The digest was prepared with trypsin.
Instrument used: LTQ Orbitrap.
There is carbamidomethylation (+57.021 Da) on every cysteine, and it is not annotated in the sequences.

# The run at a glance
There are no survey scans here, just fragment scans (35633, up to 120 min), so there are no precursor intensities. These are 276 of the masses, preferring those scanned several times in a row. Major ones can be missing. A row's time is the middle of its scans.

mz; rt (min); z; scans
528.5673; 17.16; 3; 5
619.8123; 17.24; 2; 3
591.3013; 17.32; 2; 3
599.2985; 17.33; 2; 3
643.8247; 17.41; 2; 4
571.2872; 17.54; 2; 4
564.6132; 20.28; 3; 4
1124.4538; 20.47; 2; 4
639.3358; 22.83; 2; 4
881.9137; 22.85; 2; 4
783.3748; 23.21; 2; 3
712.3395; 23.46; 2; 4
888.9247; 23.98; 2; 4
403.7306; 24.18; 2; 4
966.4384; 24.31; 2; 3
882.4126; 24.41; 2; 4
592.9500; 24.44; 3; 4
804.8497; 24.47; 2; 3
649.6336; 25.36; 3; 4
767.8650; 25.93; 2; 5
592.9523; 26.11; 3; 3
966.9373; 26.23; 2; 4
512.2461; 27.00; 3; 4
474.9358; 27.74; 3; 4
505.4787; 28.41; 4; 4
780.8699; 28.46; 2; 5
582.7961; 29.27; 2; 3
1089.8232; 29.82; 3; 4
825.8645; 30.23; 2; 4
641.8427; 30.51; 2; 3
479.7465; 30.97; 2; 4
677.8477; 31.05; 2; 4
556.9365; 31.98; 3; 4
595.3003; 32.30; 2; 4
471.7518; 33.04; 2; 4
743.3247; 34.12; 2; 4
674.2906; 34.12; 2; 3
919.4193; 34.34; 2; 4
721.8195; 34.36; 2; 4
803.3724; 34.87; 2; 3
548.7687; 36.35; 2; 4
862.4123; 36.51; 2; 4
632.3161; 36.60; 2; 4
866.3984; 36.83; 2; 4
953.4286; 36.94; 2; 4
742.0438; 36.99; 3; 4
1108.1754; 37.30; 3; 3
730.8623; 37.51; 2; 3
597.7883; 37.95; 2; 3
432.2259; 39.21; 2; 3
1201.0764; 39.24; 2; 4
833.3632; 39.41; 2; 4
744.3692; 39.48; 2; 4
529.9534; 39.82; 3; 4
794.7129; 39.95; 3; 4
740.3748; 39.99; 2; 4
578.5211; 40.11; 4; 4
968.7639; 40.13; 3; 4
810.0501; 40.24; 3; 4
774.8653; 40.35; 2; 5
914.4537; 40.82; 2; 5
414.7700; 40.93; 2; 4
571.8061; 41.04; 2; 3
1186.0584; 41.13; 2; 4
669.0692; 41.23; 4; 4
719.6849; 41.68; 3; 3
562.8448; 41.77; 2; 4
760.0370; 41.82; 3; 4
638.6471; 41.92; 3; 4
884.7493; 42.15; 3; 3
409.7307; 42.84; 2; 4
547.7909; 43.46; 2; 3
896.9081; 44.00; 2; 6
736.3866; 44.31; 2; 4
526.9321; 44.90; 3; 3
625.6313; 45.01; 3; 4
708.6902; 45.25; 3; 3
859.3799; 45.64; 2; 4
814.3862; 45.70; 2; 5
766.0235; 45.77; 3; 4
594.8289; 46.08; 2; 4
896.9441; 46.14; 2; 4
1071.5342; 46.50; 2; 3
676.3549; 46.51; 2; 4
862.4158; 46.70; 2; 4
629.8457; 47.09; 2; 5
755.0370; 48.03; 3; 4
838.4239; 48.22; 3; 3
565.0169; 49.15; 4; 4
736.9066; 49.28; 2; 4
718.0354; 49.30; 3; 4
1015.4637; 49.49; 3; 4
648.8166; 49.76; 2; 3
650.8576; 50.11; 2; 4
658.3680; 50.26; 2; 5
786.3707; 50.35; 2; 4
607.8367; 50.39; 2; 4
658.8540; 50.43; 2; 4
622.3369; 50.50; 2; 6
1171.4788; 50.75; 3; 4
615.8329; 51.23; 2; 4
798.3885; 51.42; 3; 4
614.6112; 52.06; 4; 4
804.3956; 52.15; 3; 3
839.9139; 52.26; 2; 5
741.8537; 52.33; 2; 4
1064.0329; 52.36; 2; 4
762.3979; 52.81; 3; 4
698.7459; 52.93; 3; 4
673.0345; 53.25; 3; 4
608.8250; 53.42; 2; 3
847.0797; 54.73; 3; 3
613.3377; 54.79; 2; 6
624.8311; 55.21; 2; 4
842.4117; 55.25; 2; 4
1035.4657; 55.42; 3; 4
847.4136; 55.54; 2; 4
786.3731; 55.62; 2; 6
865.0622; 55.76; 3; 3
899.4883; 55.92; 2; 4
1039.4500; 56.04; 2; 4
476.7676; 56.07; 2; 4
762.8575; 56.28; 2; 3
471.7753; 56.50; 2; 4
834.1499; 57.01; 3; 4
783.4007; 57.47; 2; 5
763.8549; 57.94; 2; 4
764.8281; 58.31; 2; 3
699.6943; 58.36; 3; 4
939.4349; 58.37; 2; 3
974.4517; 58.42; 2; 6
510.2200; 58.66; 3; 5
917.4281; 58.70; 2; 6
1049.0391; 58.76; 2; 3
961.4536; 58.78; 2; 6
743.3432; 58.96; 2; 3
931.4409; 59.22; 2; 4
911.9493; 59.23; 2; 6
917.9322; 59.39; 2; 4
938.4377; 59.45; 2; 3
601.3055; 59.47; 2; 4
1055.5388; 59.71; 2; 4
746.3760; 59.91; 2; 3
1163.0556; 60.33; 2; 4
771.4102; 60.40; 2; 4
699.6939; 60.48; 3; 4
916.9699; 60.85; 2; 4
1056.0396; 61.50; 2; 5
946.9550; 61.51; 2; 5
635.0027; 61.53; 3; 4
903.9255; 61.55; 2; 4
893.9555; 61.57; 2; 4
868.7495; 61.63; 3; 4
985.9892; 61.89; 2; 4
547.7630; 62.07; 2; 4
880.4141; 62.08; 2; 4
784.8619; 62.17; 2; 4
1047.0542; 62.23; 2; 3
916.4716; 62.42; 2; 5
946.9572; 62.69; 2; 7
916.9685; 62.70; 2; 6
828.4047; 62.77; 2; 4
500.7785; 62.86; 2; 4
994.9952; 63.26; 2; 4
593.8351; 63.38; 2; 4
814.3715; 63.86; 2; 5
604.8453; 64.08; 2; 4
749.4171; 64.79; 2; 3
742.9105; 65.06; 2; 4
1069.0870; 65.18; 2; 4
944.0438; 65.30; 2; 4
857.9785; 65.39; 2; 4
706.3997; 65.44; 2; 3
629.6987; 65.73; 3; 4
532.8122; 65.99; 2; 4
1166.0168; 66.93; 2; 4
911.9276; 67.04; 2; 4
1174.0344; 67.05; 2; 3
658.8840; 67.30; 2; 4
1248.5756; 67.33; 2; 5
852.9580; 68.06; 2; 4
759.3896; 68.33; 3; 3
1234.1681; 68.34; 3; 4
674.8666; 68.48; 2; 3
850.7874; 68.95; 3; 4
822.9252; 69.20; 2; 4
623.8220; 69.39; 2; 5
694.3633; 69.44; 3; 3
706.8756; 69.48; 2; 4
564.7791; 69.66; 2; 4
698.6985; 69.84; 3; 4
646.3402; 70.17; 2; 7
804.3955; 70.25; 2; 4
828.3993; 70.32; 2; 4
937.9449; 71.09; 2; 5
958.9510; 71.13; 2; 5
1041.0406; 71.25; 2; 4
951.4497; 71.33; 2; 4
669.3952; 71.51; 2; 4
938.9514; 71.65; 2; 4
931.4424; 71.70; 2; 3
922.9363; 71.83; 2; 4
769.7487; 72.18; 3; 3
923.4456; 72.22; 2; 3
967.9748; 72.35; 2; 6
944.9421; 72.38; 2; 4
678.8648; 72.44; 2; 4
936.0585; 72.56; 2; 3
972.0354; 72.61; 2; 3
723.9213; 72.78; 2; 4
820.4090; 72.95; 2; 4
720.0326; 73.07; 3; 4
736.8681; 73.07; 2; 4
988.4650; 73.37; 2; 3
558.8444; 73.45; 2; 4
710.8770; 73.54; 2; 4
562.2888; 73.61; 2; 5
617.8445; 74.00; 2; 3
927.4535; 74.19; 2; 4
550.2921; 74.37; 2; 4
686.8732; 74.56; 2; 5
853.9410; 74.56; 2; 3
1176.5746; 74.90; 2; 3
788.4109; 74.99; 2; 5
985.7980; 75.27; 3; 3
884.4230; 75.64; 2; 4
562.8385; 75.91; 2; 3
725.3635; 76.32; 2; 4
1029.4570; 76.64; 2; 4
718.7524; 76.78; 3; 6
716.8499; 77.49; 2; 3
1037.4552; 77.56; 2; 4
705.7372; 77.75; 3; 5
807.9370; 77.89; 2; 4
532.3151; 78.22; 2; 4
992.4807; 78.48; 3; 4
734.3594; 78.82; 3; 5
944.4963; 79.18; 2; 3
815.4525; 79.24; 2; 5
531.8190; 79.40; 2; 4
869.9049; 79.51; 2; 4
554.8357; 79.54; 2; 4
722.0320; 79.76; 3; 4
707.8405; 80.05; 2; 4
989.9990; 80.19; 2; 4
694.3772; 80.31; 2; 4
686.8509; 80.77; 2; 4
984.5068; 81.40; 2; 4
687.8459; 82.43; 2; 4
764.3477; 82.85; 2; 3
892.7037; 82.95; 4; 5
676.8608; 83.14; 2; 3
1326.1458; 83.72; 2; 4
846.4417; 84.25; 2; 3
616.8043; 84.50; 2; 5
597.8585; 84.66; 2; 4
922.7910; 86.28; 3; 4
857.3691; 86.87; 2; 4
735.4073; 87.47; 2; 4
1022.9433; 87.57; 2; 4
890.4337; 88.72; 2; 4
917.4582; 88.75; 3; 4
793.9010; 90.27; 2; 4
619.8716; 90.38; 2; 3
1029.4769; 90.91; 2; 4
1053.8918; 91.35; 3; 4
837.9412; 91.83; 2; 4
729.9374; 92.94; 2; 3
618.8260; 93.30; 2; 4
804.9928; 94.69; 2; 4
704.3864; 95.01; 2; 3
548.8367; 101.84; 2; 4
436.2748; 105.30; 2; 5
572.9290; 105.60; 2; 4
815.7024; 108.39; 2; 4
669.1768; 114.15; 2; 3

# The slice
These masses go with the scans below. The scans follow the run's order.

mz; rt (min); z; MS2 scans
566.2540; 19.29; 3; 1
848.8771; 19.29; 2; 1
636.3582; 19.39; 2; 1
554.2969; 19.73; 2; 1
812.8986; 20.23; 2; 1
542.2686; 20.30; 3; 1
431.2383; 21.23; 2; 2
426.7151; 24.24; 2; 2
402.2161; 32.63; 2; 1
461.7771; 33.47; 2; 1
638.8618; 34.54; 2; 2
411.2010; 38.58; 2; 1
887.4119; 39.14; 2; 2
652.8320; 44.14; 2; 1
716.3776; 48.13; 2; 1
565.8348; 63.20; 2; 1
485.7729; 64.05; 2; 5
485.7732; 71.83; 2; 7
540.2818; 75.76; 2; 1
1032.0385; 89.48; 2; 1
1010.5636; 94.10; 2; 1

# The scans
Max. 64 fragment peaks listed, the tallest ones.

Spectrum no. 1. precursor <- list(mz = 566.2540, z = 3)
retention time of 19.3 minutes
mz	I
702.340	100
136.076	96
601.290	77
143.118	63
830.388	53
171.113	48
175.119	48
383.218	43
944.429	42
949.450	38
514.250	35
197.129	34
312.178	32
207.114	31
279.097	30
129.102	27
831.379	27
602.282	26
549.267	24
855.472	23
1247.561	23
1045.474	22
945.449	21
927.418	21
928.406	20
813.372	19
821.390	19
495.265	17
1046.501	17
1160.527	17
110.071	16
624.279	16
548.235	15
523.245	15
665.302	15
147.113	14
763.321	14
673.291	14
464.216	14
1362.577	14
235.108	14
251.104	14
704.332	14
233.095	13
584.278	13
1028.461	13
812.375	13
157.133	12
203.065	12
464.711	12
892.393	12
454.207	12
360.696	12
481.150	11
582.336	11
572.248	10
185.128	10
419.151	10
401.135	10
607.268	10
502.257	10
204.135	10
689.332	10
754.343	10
Ion assignments:
175.119	y1 +R
312.178	y2 +H
383.218	y3 +A
514.250	y4 +M
601.290	y5 +S
702.340	y6 +T
830.388	y7 +Q
944.429	y8 +N
1045.474	y9 +T
523.245	y9^2
1160.527	y10 +D
1247.561	y11 +S
624.279	y11^2
1362.577	y12 +D
763.321	y13^2 +Y
171.113	b2 +VA
812.375	y7-18
813.372	y7-17
927.418	y8-17
464.216	y8-17^2
1028.461	y9-17
572.248	y10-17^2
143.118	a2
203.065	internal DS
207.114	internal AY-28
235.108	internal AY
251.104	internal YD-28
279.097	internal YD
110.071	immonium H
136.076	immonium Y
Call: VAYDSDTNQTSMAHR at M+1, near certain, 99%

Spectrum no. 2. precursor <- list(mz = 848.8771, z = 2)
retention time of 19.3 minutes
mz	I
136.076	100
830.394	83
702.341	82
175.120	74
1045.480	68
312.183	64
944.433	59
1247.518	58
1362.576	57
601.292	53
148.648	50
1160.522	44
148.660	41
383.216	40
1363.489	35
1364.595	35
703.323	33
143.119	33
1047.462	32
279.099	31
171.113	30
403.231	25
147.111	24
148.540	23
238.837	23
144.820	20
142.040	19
Ion assignments:
175.120	y1 +R
312.183	y2 +H
383.216	y3 +A
601.292	y5 +SM
702.341	y6 +T
830.394	y7 +Q
944.433	y8 +N
1045.480	y9 +T
1160.522	y10 +D
1362.576	y12 +DS
171.113	b2 +VA
143.119	a2
279.099	internal YD
136.076	immonium Y
Call: VAYDSDTNQTSMAHR at M+1, near certain, 99%

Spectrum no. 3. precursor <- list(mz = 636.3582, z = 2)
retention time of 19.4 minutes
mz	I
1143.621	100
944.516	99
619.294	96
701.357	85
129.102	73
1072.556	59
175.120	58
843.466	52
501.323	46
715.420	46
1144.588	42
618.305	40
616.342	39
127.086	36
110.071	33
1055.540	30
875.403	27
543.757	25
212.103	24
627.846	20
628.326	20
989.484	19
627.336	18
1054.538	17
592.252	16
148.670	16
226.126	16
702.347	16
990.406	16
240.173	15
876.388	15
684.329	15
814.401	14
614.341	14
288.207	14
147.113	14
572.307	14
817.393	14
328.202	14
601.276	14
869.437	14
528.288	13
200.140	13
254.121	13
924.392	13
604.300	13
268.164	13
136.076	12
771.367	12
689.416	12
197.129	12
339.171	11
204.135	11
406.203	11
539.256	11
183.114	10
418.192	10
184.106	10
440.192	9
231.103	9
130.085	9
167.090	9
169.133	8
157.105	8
Ion assignments:
175.120	y1 +R
288.207	y2 +L
501.323	y4 +NV
616.342	y5 +D
715.420	y6 +V
843.466	y7 +Q
944.516	y8 +T
1072.556	y9 +Q
1143.621	y10 +A
572.307	y10^2
200.140	b2 +KA
328.202	b3 +Q
1055.540	y9-17
528.288	y9-17^2
183.114	b2-17
627.846	prec-17^2
Call: KAQTQVDNVLR, near certain, 99%

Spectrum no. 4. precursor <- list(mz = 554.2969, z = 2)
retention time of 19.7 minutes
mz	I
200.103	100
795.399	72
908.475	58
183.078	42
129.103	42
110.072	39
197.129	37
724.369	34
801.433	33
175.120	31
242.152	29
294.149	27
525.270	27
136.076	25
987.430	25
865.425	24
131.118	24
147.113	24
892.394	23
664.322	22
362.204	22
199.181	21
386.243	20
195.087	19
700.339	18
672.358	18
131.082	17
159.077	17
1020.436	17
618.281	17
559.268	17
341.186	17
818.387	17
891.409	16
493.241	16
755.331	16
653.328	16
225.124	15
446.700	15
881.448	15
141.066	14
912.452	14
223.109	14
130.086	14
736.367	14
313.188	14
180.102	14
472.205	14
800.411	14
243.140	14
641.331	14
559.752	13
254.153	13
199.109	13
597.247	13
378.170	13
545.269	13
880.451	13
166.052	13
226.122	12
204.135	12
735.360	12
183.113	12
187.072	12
Ion assignments:
147.113	y1 +K
362.204	y4 +SGA
525.270	y5 +Y
653.328	y6 +Q
724.369	y7 +A
795.399	y8 +A
908.475	y9 +I
200.103	b2 +AQ
313.188	b3 +I
129.103	y1-18
130.086	y1-17
183.078	b2-17
136.076	immonium Y
Call: AQIAAQYSGAK, near certain, 99%

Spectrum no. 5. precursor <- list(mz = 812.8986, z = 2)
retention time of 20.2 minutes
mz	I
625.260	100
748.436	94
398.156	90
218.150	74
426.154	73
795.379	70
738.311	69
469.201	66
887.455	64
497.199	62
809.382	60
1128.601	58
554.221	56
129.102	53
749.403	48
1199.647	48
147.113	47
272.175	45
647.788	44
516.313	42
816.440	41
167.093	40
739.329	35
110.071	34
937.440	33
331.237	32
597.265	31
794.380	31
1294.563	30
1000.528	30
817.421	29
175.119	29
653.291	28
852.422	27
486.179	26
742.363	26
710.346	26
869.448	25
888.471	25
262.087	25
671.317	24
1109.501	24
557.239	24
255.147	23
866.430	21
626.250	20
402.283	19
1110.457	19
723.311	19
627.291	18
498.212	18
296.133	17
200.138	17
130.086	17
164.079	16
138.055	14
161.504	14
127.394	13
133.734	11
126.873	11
Ion assignments:
147.113	y1 +K
218.150	y2 +A
331.237	y3 +L
516.313	y5 +NA
816.440	y9
887.455	y10 +A
1000.528	y11 +I
1128.601	y13 +GA
1199.647	y14 +A
426.154	b4
497.199	b5 +A
554.221	b6 +G
625.260	b7 +A
809.382	b9 +IA
937.440	b11 +GA
1109.501	b13 +GD
1294.563	b15 +NA
647.788	b15^2
129.102	y1-18
130.086	y1-17
742.363	y8-17
869.448	y10-18
469.201	a5
597.265	a7
110.071	immonium H
Call: ACGHAGAIAGAGDNALAK, near certain, 99%

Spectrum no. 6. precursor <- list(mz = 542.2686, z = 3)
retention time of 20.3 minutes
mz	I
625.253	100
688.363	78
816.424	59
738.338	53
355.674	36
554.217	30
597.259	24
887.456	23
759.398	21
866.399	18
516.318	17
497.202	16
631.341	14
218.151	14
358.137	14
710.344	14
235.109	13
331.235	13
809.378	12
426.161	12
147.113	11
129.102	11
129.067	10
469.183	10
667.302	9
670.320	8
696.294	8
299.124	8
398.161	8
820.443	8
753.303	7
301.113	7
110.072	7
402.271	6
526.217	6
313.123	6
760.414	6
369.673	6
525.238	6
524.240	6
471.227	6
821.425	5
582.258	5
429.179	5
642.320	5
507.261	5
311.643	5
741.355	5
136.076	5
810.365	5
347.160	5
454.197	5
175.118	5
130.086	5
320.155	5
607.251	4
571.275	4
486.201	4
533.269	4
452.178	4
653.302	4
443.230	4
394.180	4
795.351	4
Same neutral mass as scan 5, at another charge and at about the same time. Shared peaks include scan 5's b7, b9, y1, y2, y3, y5, y9 and y10.
Ion assignments:
147.113	y1 +K
218.151	y2 +A
331.235	y3 +L
402.271	y4 +A
516.318	y5 +N
631.341	y6 +D
688.363	y7 +G
759.398	y8 +A
816.424	y9 +G
887.456	y10 +A
426.161	b4
497.202	b5 +A
554.217	b6 +G
625.253	b7 +A
738.338	b8 +I
369.673	b8^2
809.378	b9 +A
866.399	b10 +G
129.102	y1-18
130.086	y1-17
607.251	b7-18
398.161	a4
597.259	a7
710.344	a8
129.067	internal AG
301.113	internal DNA
358.137	internal AGDN
110.072	immonium H
Call: ACGHAGAIAGAGDNALAK, near certain, 99%

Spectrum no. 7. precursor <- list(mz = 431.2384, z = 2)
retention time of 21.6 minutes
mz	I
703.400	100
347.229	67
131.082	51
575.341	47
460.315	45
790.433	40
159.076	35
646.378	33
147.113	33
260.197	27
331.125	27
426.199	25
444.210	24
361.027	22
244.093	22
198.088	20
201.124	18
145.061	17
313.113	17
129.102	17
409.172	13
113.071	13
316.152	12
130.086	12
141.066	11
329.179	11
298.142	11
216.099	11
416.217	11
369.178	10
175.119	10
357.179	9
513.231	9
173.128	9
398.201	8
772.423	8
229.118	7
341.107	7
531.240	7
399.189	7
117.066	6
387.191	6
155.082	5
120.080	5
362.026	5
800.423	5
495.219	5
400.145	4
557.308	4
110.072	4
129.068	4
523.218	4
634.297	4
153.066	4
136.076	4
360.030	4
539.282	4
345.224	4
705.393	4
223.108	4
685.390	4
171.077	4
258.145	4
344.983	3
Ion assignments:
147.113	y1 +K
260.197	y2 +I
347.229	y3 +S
460.315	y4 +I
575.341	y5 +D
646.378	y6 +A
703.400	y7 +G
790.433	y8 +S
159.076	b2 +AS
216.099	b3 +G
129.102	y1-18
130.086	y1-17
685.390	y7-18
772.423	y8-18
141.066	b2-18
198.088	b3-18
131.082	a2
117.066	internal SG-28
129.068	internal GA
145.061	internal SG
173.128	internal IS-28
201.124	internal IS
229.118	internal DI
244.093	internal GAD
298.142	internal DIS-18
316.152	internal DIS
331.125	internal SGAD
357.179	internal GADI
387.191	internal ADIS
Call: ASGADISIK, near certain, 99%

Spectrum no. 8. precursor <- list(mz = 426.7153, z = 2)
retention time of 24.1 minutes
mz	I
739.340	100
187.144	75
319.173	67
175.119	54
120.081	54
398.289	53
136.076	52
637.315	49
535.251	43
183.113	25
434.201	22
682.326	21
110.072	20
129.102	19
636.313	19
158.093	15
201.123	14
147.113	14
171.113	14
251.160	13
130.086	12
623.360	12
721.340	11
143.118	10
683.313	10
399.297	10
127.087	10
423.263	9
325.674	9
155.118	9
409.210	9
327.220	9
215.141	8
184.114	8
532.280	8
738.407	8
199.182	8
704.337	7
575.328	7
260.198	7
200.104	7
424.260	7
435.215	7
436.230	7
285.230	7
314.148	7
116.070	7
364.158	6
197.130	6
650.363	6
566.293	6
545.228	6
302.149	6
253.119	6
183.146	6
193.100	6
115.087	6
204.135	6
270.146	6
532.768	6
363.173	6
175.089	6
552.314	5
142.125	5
Ion assignments:
175.119	y1 +R
319.173	y3 +GS
434.201	y4 +D
535.251	y5 +T
739.340	y7 +GF
171.113	b2 +IG
158.093	y1-17
302.149	y3-17
143.118	a2
120.081	immonium F
Call: IGFTDGSR, near certain, 99%

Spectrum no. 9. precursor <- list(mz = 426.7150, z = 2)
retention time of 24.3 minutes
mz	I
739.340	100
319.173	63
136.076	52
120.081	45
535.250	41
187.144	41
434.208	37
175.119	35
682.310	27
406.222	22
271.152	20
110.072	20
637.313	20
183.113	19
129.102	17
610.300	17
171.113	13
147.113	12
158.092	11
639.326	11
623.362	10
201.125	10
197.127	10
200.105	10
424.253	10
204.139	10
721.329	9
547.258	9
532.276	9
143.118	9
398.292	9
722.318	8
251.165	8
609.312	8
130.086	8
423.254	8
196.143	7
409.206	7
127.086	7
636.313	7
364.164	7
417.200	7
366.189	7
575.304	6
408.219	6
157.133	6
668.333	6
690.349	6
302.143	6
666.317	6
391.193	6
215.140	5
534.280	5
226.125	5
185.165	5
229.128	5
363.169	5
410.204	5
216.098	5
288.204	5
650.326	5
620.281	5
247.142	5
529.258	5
The same precursor as scan 8 and at about the same time. The peaks in common include scan 8's b2, y1, y3, y5 and y7.
Ion assignments:
175.119	y1 +R
319.173	y3 +GS
535.250	y5 +TD
682.310	y6 +F
739.340	y7 +G
171.113	b2 +IG
158.092	y1-17
302.143	y3-17
721.329	y7-18
722.318	y7-17
143.118	a2
120.081	immonium F
Call: IGFTDGSR, near certain, 99%

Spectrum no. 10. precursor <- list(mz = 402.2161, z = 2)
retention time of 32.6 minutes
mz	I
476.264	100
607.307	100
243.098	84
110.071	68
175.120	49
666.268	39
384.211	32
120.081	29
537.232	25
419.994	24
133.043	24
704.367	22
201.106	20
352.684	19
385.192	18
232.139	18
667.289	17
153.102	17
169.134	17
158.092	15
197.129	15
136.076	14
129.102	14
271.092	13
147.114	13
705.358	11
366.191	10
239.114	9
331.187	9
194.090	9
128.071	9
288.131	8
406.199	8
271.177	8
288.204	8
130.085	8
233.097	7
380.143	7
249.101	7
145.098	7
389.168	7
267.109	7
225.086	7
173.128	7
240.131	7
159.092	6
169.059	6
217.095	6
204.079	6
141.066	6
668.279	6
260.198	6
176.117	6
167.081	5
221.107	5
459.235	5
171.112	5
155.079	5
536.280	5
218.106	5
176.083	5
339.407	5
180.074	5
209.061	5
Ion assignments:
175.120	y1 +R
288.204	y2 +L
476.264	y4 +GM
607.307	y5 +M
704.367	y6 +P
352.684	y6^2
197.129	b2 +VP
385.192	b4 +MG
158.092	y1-17
271.177	y2-17
459.235	y4-17
169.134	a2
Call: VPMGMLR, very likely, 90%

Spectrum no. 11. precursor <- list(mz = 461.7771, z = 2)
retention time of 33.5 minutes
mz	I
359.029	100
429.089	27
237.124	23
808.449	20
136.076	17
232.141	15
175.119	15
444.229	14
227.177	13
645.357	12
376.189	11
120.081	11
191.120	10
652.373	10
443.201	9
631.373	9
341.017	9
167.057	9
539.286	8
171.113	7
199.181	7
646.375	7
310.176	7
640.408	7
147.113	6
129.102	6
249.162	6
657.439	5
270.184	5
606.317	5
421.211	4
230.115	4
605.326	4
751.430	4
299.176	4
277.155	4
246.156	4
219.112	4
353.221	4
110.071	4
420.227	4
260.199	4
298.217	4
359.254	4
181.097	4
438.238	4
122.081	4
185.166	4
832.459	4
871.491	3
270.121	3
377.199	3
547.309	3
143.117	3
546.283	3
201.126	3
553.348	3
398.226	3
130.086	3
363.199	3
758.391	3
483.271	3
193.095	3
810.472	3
Ion assignments:
147.113	y1 +K
310.176	y2 +Y
438.238	y3 +Q
539.286	y4 +T
652.373	y5 +L
751.430	y6 +V
808.449	y7 +G
171.113	b2 +IG
270.184	b3 +V
129.102	y1-18
130.086	y1-17
420.227	y3-18
421.211	y3-17
143.117	a2
136.076	immonium Y
Call: IGVLTQYK at M+1, near certain, 99%

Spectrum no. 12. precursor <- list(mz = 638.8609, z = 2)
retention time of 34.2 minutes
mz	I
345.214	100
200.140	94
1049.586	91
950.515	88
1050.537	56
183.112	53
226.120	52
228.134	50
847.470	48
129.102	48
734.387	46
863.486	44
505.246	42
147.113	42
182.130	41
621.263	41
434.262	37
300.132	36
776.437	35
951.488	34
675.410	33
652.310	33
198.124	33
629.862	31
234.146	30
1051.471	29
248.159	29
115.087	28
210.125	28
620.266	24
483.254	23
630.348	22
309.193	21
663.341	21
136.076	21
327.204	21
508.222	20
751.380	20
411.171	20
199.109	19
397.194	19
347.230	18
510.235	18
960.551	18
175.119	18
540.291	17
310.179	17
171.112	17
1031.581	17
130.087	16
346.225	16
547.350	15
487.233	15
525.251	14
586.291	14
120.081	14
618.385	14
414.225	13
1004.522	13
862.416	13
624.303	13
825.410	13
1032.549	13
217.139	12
Ion assignments:
147.113	y1 +K
234.146	y2 +S
347.230	y3 +L
434.262	y4 +S
547.350	y5 +L
618.385	y6 +A
675.410	y7 +G
863.486	y9 +ST
950.515	y10 +S
1049.586	y11 +V
228.134	b2 +QV
327.204	b3 +V
129.102	y1-18
130.087	y1-17
1031.581	y11-18
210.125	b2-18
309.193	b3-18
310.179	b3-17
483.254	b5-18
200.140	a2
630.348	prec-17^2
Call: QVVSSTGALSLSK, near certain, 99%

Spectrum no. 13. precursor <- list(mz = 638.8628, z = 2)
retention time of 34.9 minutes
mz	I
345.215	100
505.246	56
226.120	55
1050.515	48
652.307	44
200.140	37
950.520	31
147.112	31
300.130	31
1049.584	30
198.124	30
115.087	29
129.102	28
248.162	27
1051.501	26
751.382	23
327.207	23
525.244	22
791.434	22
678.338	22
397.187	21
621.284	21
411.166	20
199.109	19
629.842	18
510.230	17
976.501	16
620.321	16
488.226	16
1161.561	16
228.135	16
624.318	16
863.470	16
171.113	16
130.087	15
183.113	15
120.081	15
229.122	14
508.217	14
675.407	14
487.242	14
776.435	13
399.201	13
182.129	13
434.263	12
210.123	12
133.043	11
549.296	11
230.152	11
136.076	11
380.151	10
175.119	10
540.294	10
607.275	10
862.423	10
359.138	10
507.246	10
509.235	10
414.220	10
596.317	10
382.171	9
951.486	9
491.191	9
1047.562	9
Same precursor as scan 12. Recurring here: that scan's b2, b3, y1, y4, y7, y10 and y11.
Ion assignments:
147.112	y1 +K
434.263	y4 +SLS
675.407	y7 +GAL
950.520	y10 +SST
1049.584	y11 +V
228.135	b2 +QV
327.207	b3 +V
129.102	y1-18
130.087	y1-17
210.123	b2-18
200.140	a2
Call: QVVSSTGALSLSK, near certain, 99%

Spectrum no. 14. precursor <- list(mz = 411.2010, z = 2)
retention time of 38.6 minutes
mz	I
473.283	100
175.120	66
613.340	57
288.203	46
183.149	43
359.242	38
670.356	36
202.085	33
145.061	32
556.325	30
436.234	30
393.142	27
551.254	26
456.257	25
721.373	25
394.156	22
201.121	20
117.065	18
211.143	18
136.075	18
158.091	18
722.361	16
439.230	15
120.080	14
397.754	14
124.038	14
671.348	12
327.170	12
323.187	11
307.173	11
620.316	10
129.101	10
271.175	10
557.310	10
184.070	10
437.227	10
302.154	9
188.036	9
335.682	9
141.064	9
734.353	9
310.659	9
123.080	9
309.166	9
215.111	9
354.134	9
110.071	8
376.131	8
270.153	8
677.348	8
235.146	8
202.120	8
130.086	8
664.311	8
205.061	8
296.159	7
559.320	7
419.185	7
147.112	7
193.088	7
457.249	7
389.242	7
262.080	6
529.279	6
Ion assignments:
175.120	y1 +R
288.203	y2 +L
359.242	y3 +A
473.283	y4 +N
620.316	y5 +M(ox)
310.659	y5^2
677.348	y6 +G
734.353	y7 +G
145.061	b2 +SG
202.085	b3 +G
158.091	y1-17
271.175	y2-17
456.257	y4-17
302.154	y5-17^2
613.340	y6-64
184.070	b3-18
117.065	a2
376.131	internal GGM(ox)N
Call: SGGM(ox)NALR, near certain, 99%

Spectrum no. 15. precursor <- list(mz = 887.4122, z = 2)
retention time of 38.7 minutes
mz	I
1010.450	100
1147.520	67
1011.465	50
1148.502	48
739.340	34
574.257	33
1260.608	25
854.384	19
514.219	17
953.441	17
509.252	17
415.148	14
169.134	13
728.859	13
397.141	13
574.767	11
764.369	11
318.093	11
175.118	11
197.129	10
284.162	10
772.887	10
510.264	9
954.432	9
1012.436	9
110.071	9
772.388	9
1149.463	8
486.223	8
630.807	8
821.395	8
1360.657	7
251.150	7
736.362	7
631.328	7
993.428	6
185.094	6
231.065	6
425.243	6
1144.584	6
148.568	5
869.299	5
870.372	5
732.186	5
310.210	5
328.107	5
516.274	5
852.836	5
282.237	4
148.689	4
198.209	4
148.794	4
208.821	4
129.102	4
Ion assignments:
175.118	y1 +R
509.252	y4 +GYN
739.340	y6 +TE
854.384	y7 +D
953.441	y8 +V
1010.450	y9 +G
1147.520	y10 +H
574.257	y10^2
1260.608	y11 +L
630.807	y11^2
728.859	y13^2 +PV
772.388	y14^2 +S
231.065	b2 +DD
318.093	b3 +S
415.148	b4 +P
514.219	b5 +V
764.369	b7 +LH
821.395	b8 +G
993.428	y9-17
397.141	b4-18
486.223	a5
169.134	internal PV-28
185.094	internal SP
197.129	internal PV
251.150	internal LH
284.162	internal SPV
110.071	immonium H
772.887	y14^2 13C
Call: DDSPVLHGVDTEGYNR, near certain, 99%

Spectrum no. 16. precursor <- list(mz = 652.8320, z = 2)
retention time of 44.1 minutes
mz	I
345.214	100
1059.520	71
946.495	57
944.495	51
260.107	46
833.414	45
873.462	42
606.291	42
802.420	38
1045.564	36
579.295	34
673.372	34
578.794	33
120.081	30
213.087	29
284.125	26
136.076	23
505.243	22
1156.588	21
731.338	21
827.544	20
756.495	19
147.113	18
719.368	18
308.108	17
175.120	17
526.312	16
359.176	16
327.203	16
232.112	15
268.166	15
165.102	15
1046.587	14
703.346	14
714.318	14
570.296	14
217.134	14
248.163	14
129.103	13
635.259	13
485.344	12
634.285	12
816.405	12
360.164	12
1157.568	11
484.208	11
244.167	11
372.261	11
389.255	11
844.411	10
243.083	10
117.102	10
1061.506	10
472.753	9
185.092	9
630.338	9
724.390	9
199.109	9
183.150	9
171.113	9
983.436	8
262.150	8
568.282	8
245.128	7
Ion assignments:
175.120	y1 +R
262.150	y2 +S
505.243	y5 +GGE
606.291	y6 +T
719.368	y7 +I
833.414	y8 +N
946.495	y9 +L
1045.564	y10 +V
260.107	b2 +VC
359.176	b3 +V
245.128	y2-17
232.112	a2
327.203	internal VLN
Call: VCVLNITGGESR, very likely, 90%

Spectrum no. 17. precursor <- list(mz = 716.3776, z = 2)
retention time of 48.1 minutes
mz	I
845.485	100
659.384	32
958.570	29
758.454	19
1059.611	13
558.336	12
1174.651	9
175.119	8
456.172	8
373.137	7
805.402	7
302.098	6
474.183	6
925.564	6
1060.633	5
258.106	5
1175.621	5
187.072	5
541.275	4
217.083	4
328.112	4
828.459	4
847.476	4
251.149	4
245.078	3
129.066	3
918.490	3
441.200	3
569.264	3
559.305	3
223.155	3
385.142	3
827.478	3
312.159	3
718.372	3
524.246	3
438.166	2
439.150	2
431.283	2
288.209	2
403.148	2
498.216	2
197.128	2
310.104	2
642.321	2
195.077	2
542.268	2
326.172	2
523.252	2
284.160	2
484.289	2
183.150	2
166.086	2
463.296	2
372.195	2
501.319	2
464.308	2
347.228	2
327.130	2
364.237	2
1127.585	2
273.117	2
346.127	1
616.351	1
Ion assignments:
175.119	y1 +R
501.319	y4 +NVL
558.336	y5 +G
659.384	y6 +T
758.454	y7 +V
845.485	y8 +S
958.570	y9 +I
1059.611	y10 +T
1174.651	y11 +D
129.066	b2 +AG
258.106	b3 +E
373.137	b4 +D
474.183	b5 +T
484.289	y4-17
827.478	y8-18
828.459	y8-17
456.172	b5-18
187.072	internal GE
217.083	internal DT
245.078	internal ED
273.117	internal TGN
302.098	internal GED
328.112	internal EDT-18
346.127	internal EDT
403.148	internal GEDT
Call: AGEDTISVTGNVLR, near certain, 99%

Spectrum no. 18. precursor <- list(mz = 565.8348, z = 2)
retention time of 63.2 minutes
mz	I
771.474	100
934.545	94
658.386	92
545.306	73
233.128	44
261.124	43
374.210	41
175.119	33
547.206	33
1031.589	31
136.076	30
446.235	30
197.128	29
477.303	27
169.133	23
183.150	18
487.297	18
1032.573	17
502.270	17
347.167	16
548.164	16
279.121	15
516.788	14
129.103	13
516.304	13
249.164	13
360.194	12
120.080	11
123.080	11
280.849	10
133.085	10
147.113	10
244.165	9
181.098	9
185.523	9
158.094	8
Ion assignments:
175.119	y1 +R
347.167	y3 +GD
446.235	y4 +V
545.306	y5 +V
658.386	y6 +L
771.474	y7 +L
934.545	y8 +Y
1031.589	y9 +P
516.304	y9^2
197.128	b2 +VP
360.194	b3 +Y
158.094	y1-17
169.133	a2
233.128	internal PY-28
261.124	internal PY
374.210	internal PYL
136.076	immonium Y
Call: VPYLLVVGDR, near certain, 99%

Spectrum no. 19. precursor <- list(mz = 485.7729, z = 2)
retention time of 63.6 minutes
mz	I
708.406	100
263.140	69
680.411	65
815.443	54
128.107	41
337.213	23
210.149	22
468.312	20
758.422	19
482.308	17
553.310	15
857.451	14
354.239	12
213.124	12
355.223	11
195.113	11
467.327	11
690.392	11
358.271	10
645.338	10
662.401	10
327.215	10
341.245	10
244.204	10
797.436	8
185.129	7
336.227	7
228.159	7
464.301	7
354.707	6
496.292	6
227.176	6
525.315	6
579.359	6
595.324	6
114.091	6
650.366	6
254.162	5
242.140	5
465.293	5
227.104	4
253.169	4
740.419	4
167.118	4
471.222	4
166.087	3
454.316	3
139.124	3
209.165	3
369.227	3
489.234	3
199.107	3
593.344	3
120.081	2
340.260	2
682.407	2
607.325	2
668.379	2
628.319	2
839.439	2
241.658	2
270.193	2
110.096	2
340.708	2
Ion assignments: nothing assigned
Call: no reliable match

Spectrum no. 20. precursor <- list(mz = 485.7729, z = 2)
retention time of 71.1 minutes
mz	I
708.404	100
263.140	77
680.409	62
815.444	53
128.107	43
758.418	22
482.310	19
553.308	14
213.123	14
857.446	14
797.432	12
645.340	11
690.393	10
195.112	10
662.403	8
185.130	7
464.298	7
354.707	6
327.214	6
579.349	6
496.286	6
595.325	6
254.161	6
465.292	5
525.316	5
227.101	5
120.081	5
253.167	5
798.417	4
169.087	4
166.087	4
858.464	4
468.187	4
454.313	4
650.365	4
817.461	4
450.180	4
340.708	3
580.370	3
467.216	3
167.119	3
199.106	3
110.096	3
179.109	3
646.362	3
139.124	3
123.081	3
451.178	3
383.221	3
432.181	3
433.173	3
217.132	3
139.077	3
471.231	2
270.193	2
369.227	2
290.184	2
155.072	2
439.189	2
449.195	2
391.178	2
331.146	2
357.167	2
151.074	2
Ion assignments: nothing assigned
Call: none found

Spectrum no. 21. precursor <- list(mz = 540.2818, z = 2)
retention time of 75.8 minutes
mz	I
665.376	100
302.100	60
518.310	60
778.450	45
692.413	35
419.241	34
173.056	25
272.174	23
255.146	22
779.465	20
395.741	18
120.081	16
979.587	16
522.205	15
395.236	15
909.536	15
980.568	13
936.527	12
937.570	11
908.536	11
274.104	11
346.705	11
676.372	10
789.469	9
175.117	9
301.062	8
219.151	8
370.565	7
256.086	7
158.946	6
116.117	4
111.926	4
Ion assignments:
175.117	y1 +R
272.174	y2 +P
419.241	y3 +F
518.310	y4 +V
665.376	y5 +F
778.450	y6 +L
173.056	b2 +DG
302.100	b3 +E
255.146	y2-17
274.104	a3
120.081	immonium F
Call: DGELFVFPR, near certain, 99%

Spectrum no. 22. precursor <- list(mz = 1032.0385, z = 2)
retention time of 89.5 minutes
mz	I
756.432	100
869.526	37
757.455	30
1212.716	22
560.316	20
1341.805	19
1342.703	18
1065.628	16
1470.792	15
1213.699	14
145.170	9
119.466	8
Ion assignments:
560.316	y6
756.432	y8 +PV
869.526	y9 +L
1212.716	y12-64
Call: NSVDLQEFM(ox)ILPVGAGSIR at M+1, toss-up, 60%; alternatively something unlisted, toss-up, 40%

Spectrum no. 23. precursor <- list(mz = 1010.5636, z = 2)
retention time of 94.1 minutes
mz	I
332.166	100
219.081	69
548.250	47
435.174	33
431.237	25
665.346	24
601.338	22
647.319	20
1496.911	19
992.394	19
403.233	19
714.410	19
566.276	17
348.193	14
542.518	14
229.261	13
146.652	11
Ion assignments:
219.081	b2 +M(ox)A
332.166	b3 +L
647.319	b6 +LMA
Call: M(ox)ALLMAKLSQIVRGEGGTK at M+1, toss-up, 55%; alternatively something unlisted, toss-up, 45%

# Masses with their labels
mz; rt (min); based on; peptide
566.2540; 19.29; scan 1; VAYDSDTNQTSMAHR at M+1
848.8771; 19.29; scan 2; VAYDSDTNQTSMAHR at M+1
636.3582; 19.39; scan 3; KAQTQVDNVLR
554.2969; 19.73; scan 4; AQIAAQYSGAK
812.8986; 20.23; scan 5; ACGHAGAIAGAGDNALAK
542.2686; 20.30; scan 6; ACGHAGAIAGAGDNALAK
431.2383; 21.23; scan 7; ASGADISIK
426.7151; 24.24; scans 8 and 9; IGFTDGSR
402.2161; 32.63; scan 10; VPMGMLR
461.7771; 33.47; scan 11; IGVLTQYK at M+1
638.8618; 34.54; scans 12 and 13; QVVSSTGALSLSK
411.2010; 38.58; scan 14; SGGM(ox)NALR
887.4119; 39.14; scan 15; DDSPVLHGVDTEGYNR
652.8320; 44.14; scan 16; VCVLNITGGESR
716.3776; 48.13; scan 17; AGEDTISVTGNVLR
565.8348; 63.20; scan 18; VPYLLVVGDR
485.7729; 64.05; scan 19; unlabelled
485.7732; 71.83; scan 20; unlabelled
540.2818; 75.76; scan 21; DGELFVFPR
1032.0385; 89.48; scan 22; NSVDLQEFM(ox)ILPVGAGSIR at M+1 (uncertain)
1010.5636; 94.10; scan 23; M(ox)ALLMAKLSQIVRGEGGTK at M+1 (uncertain)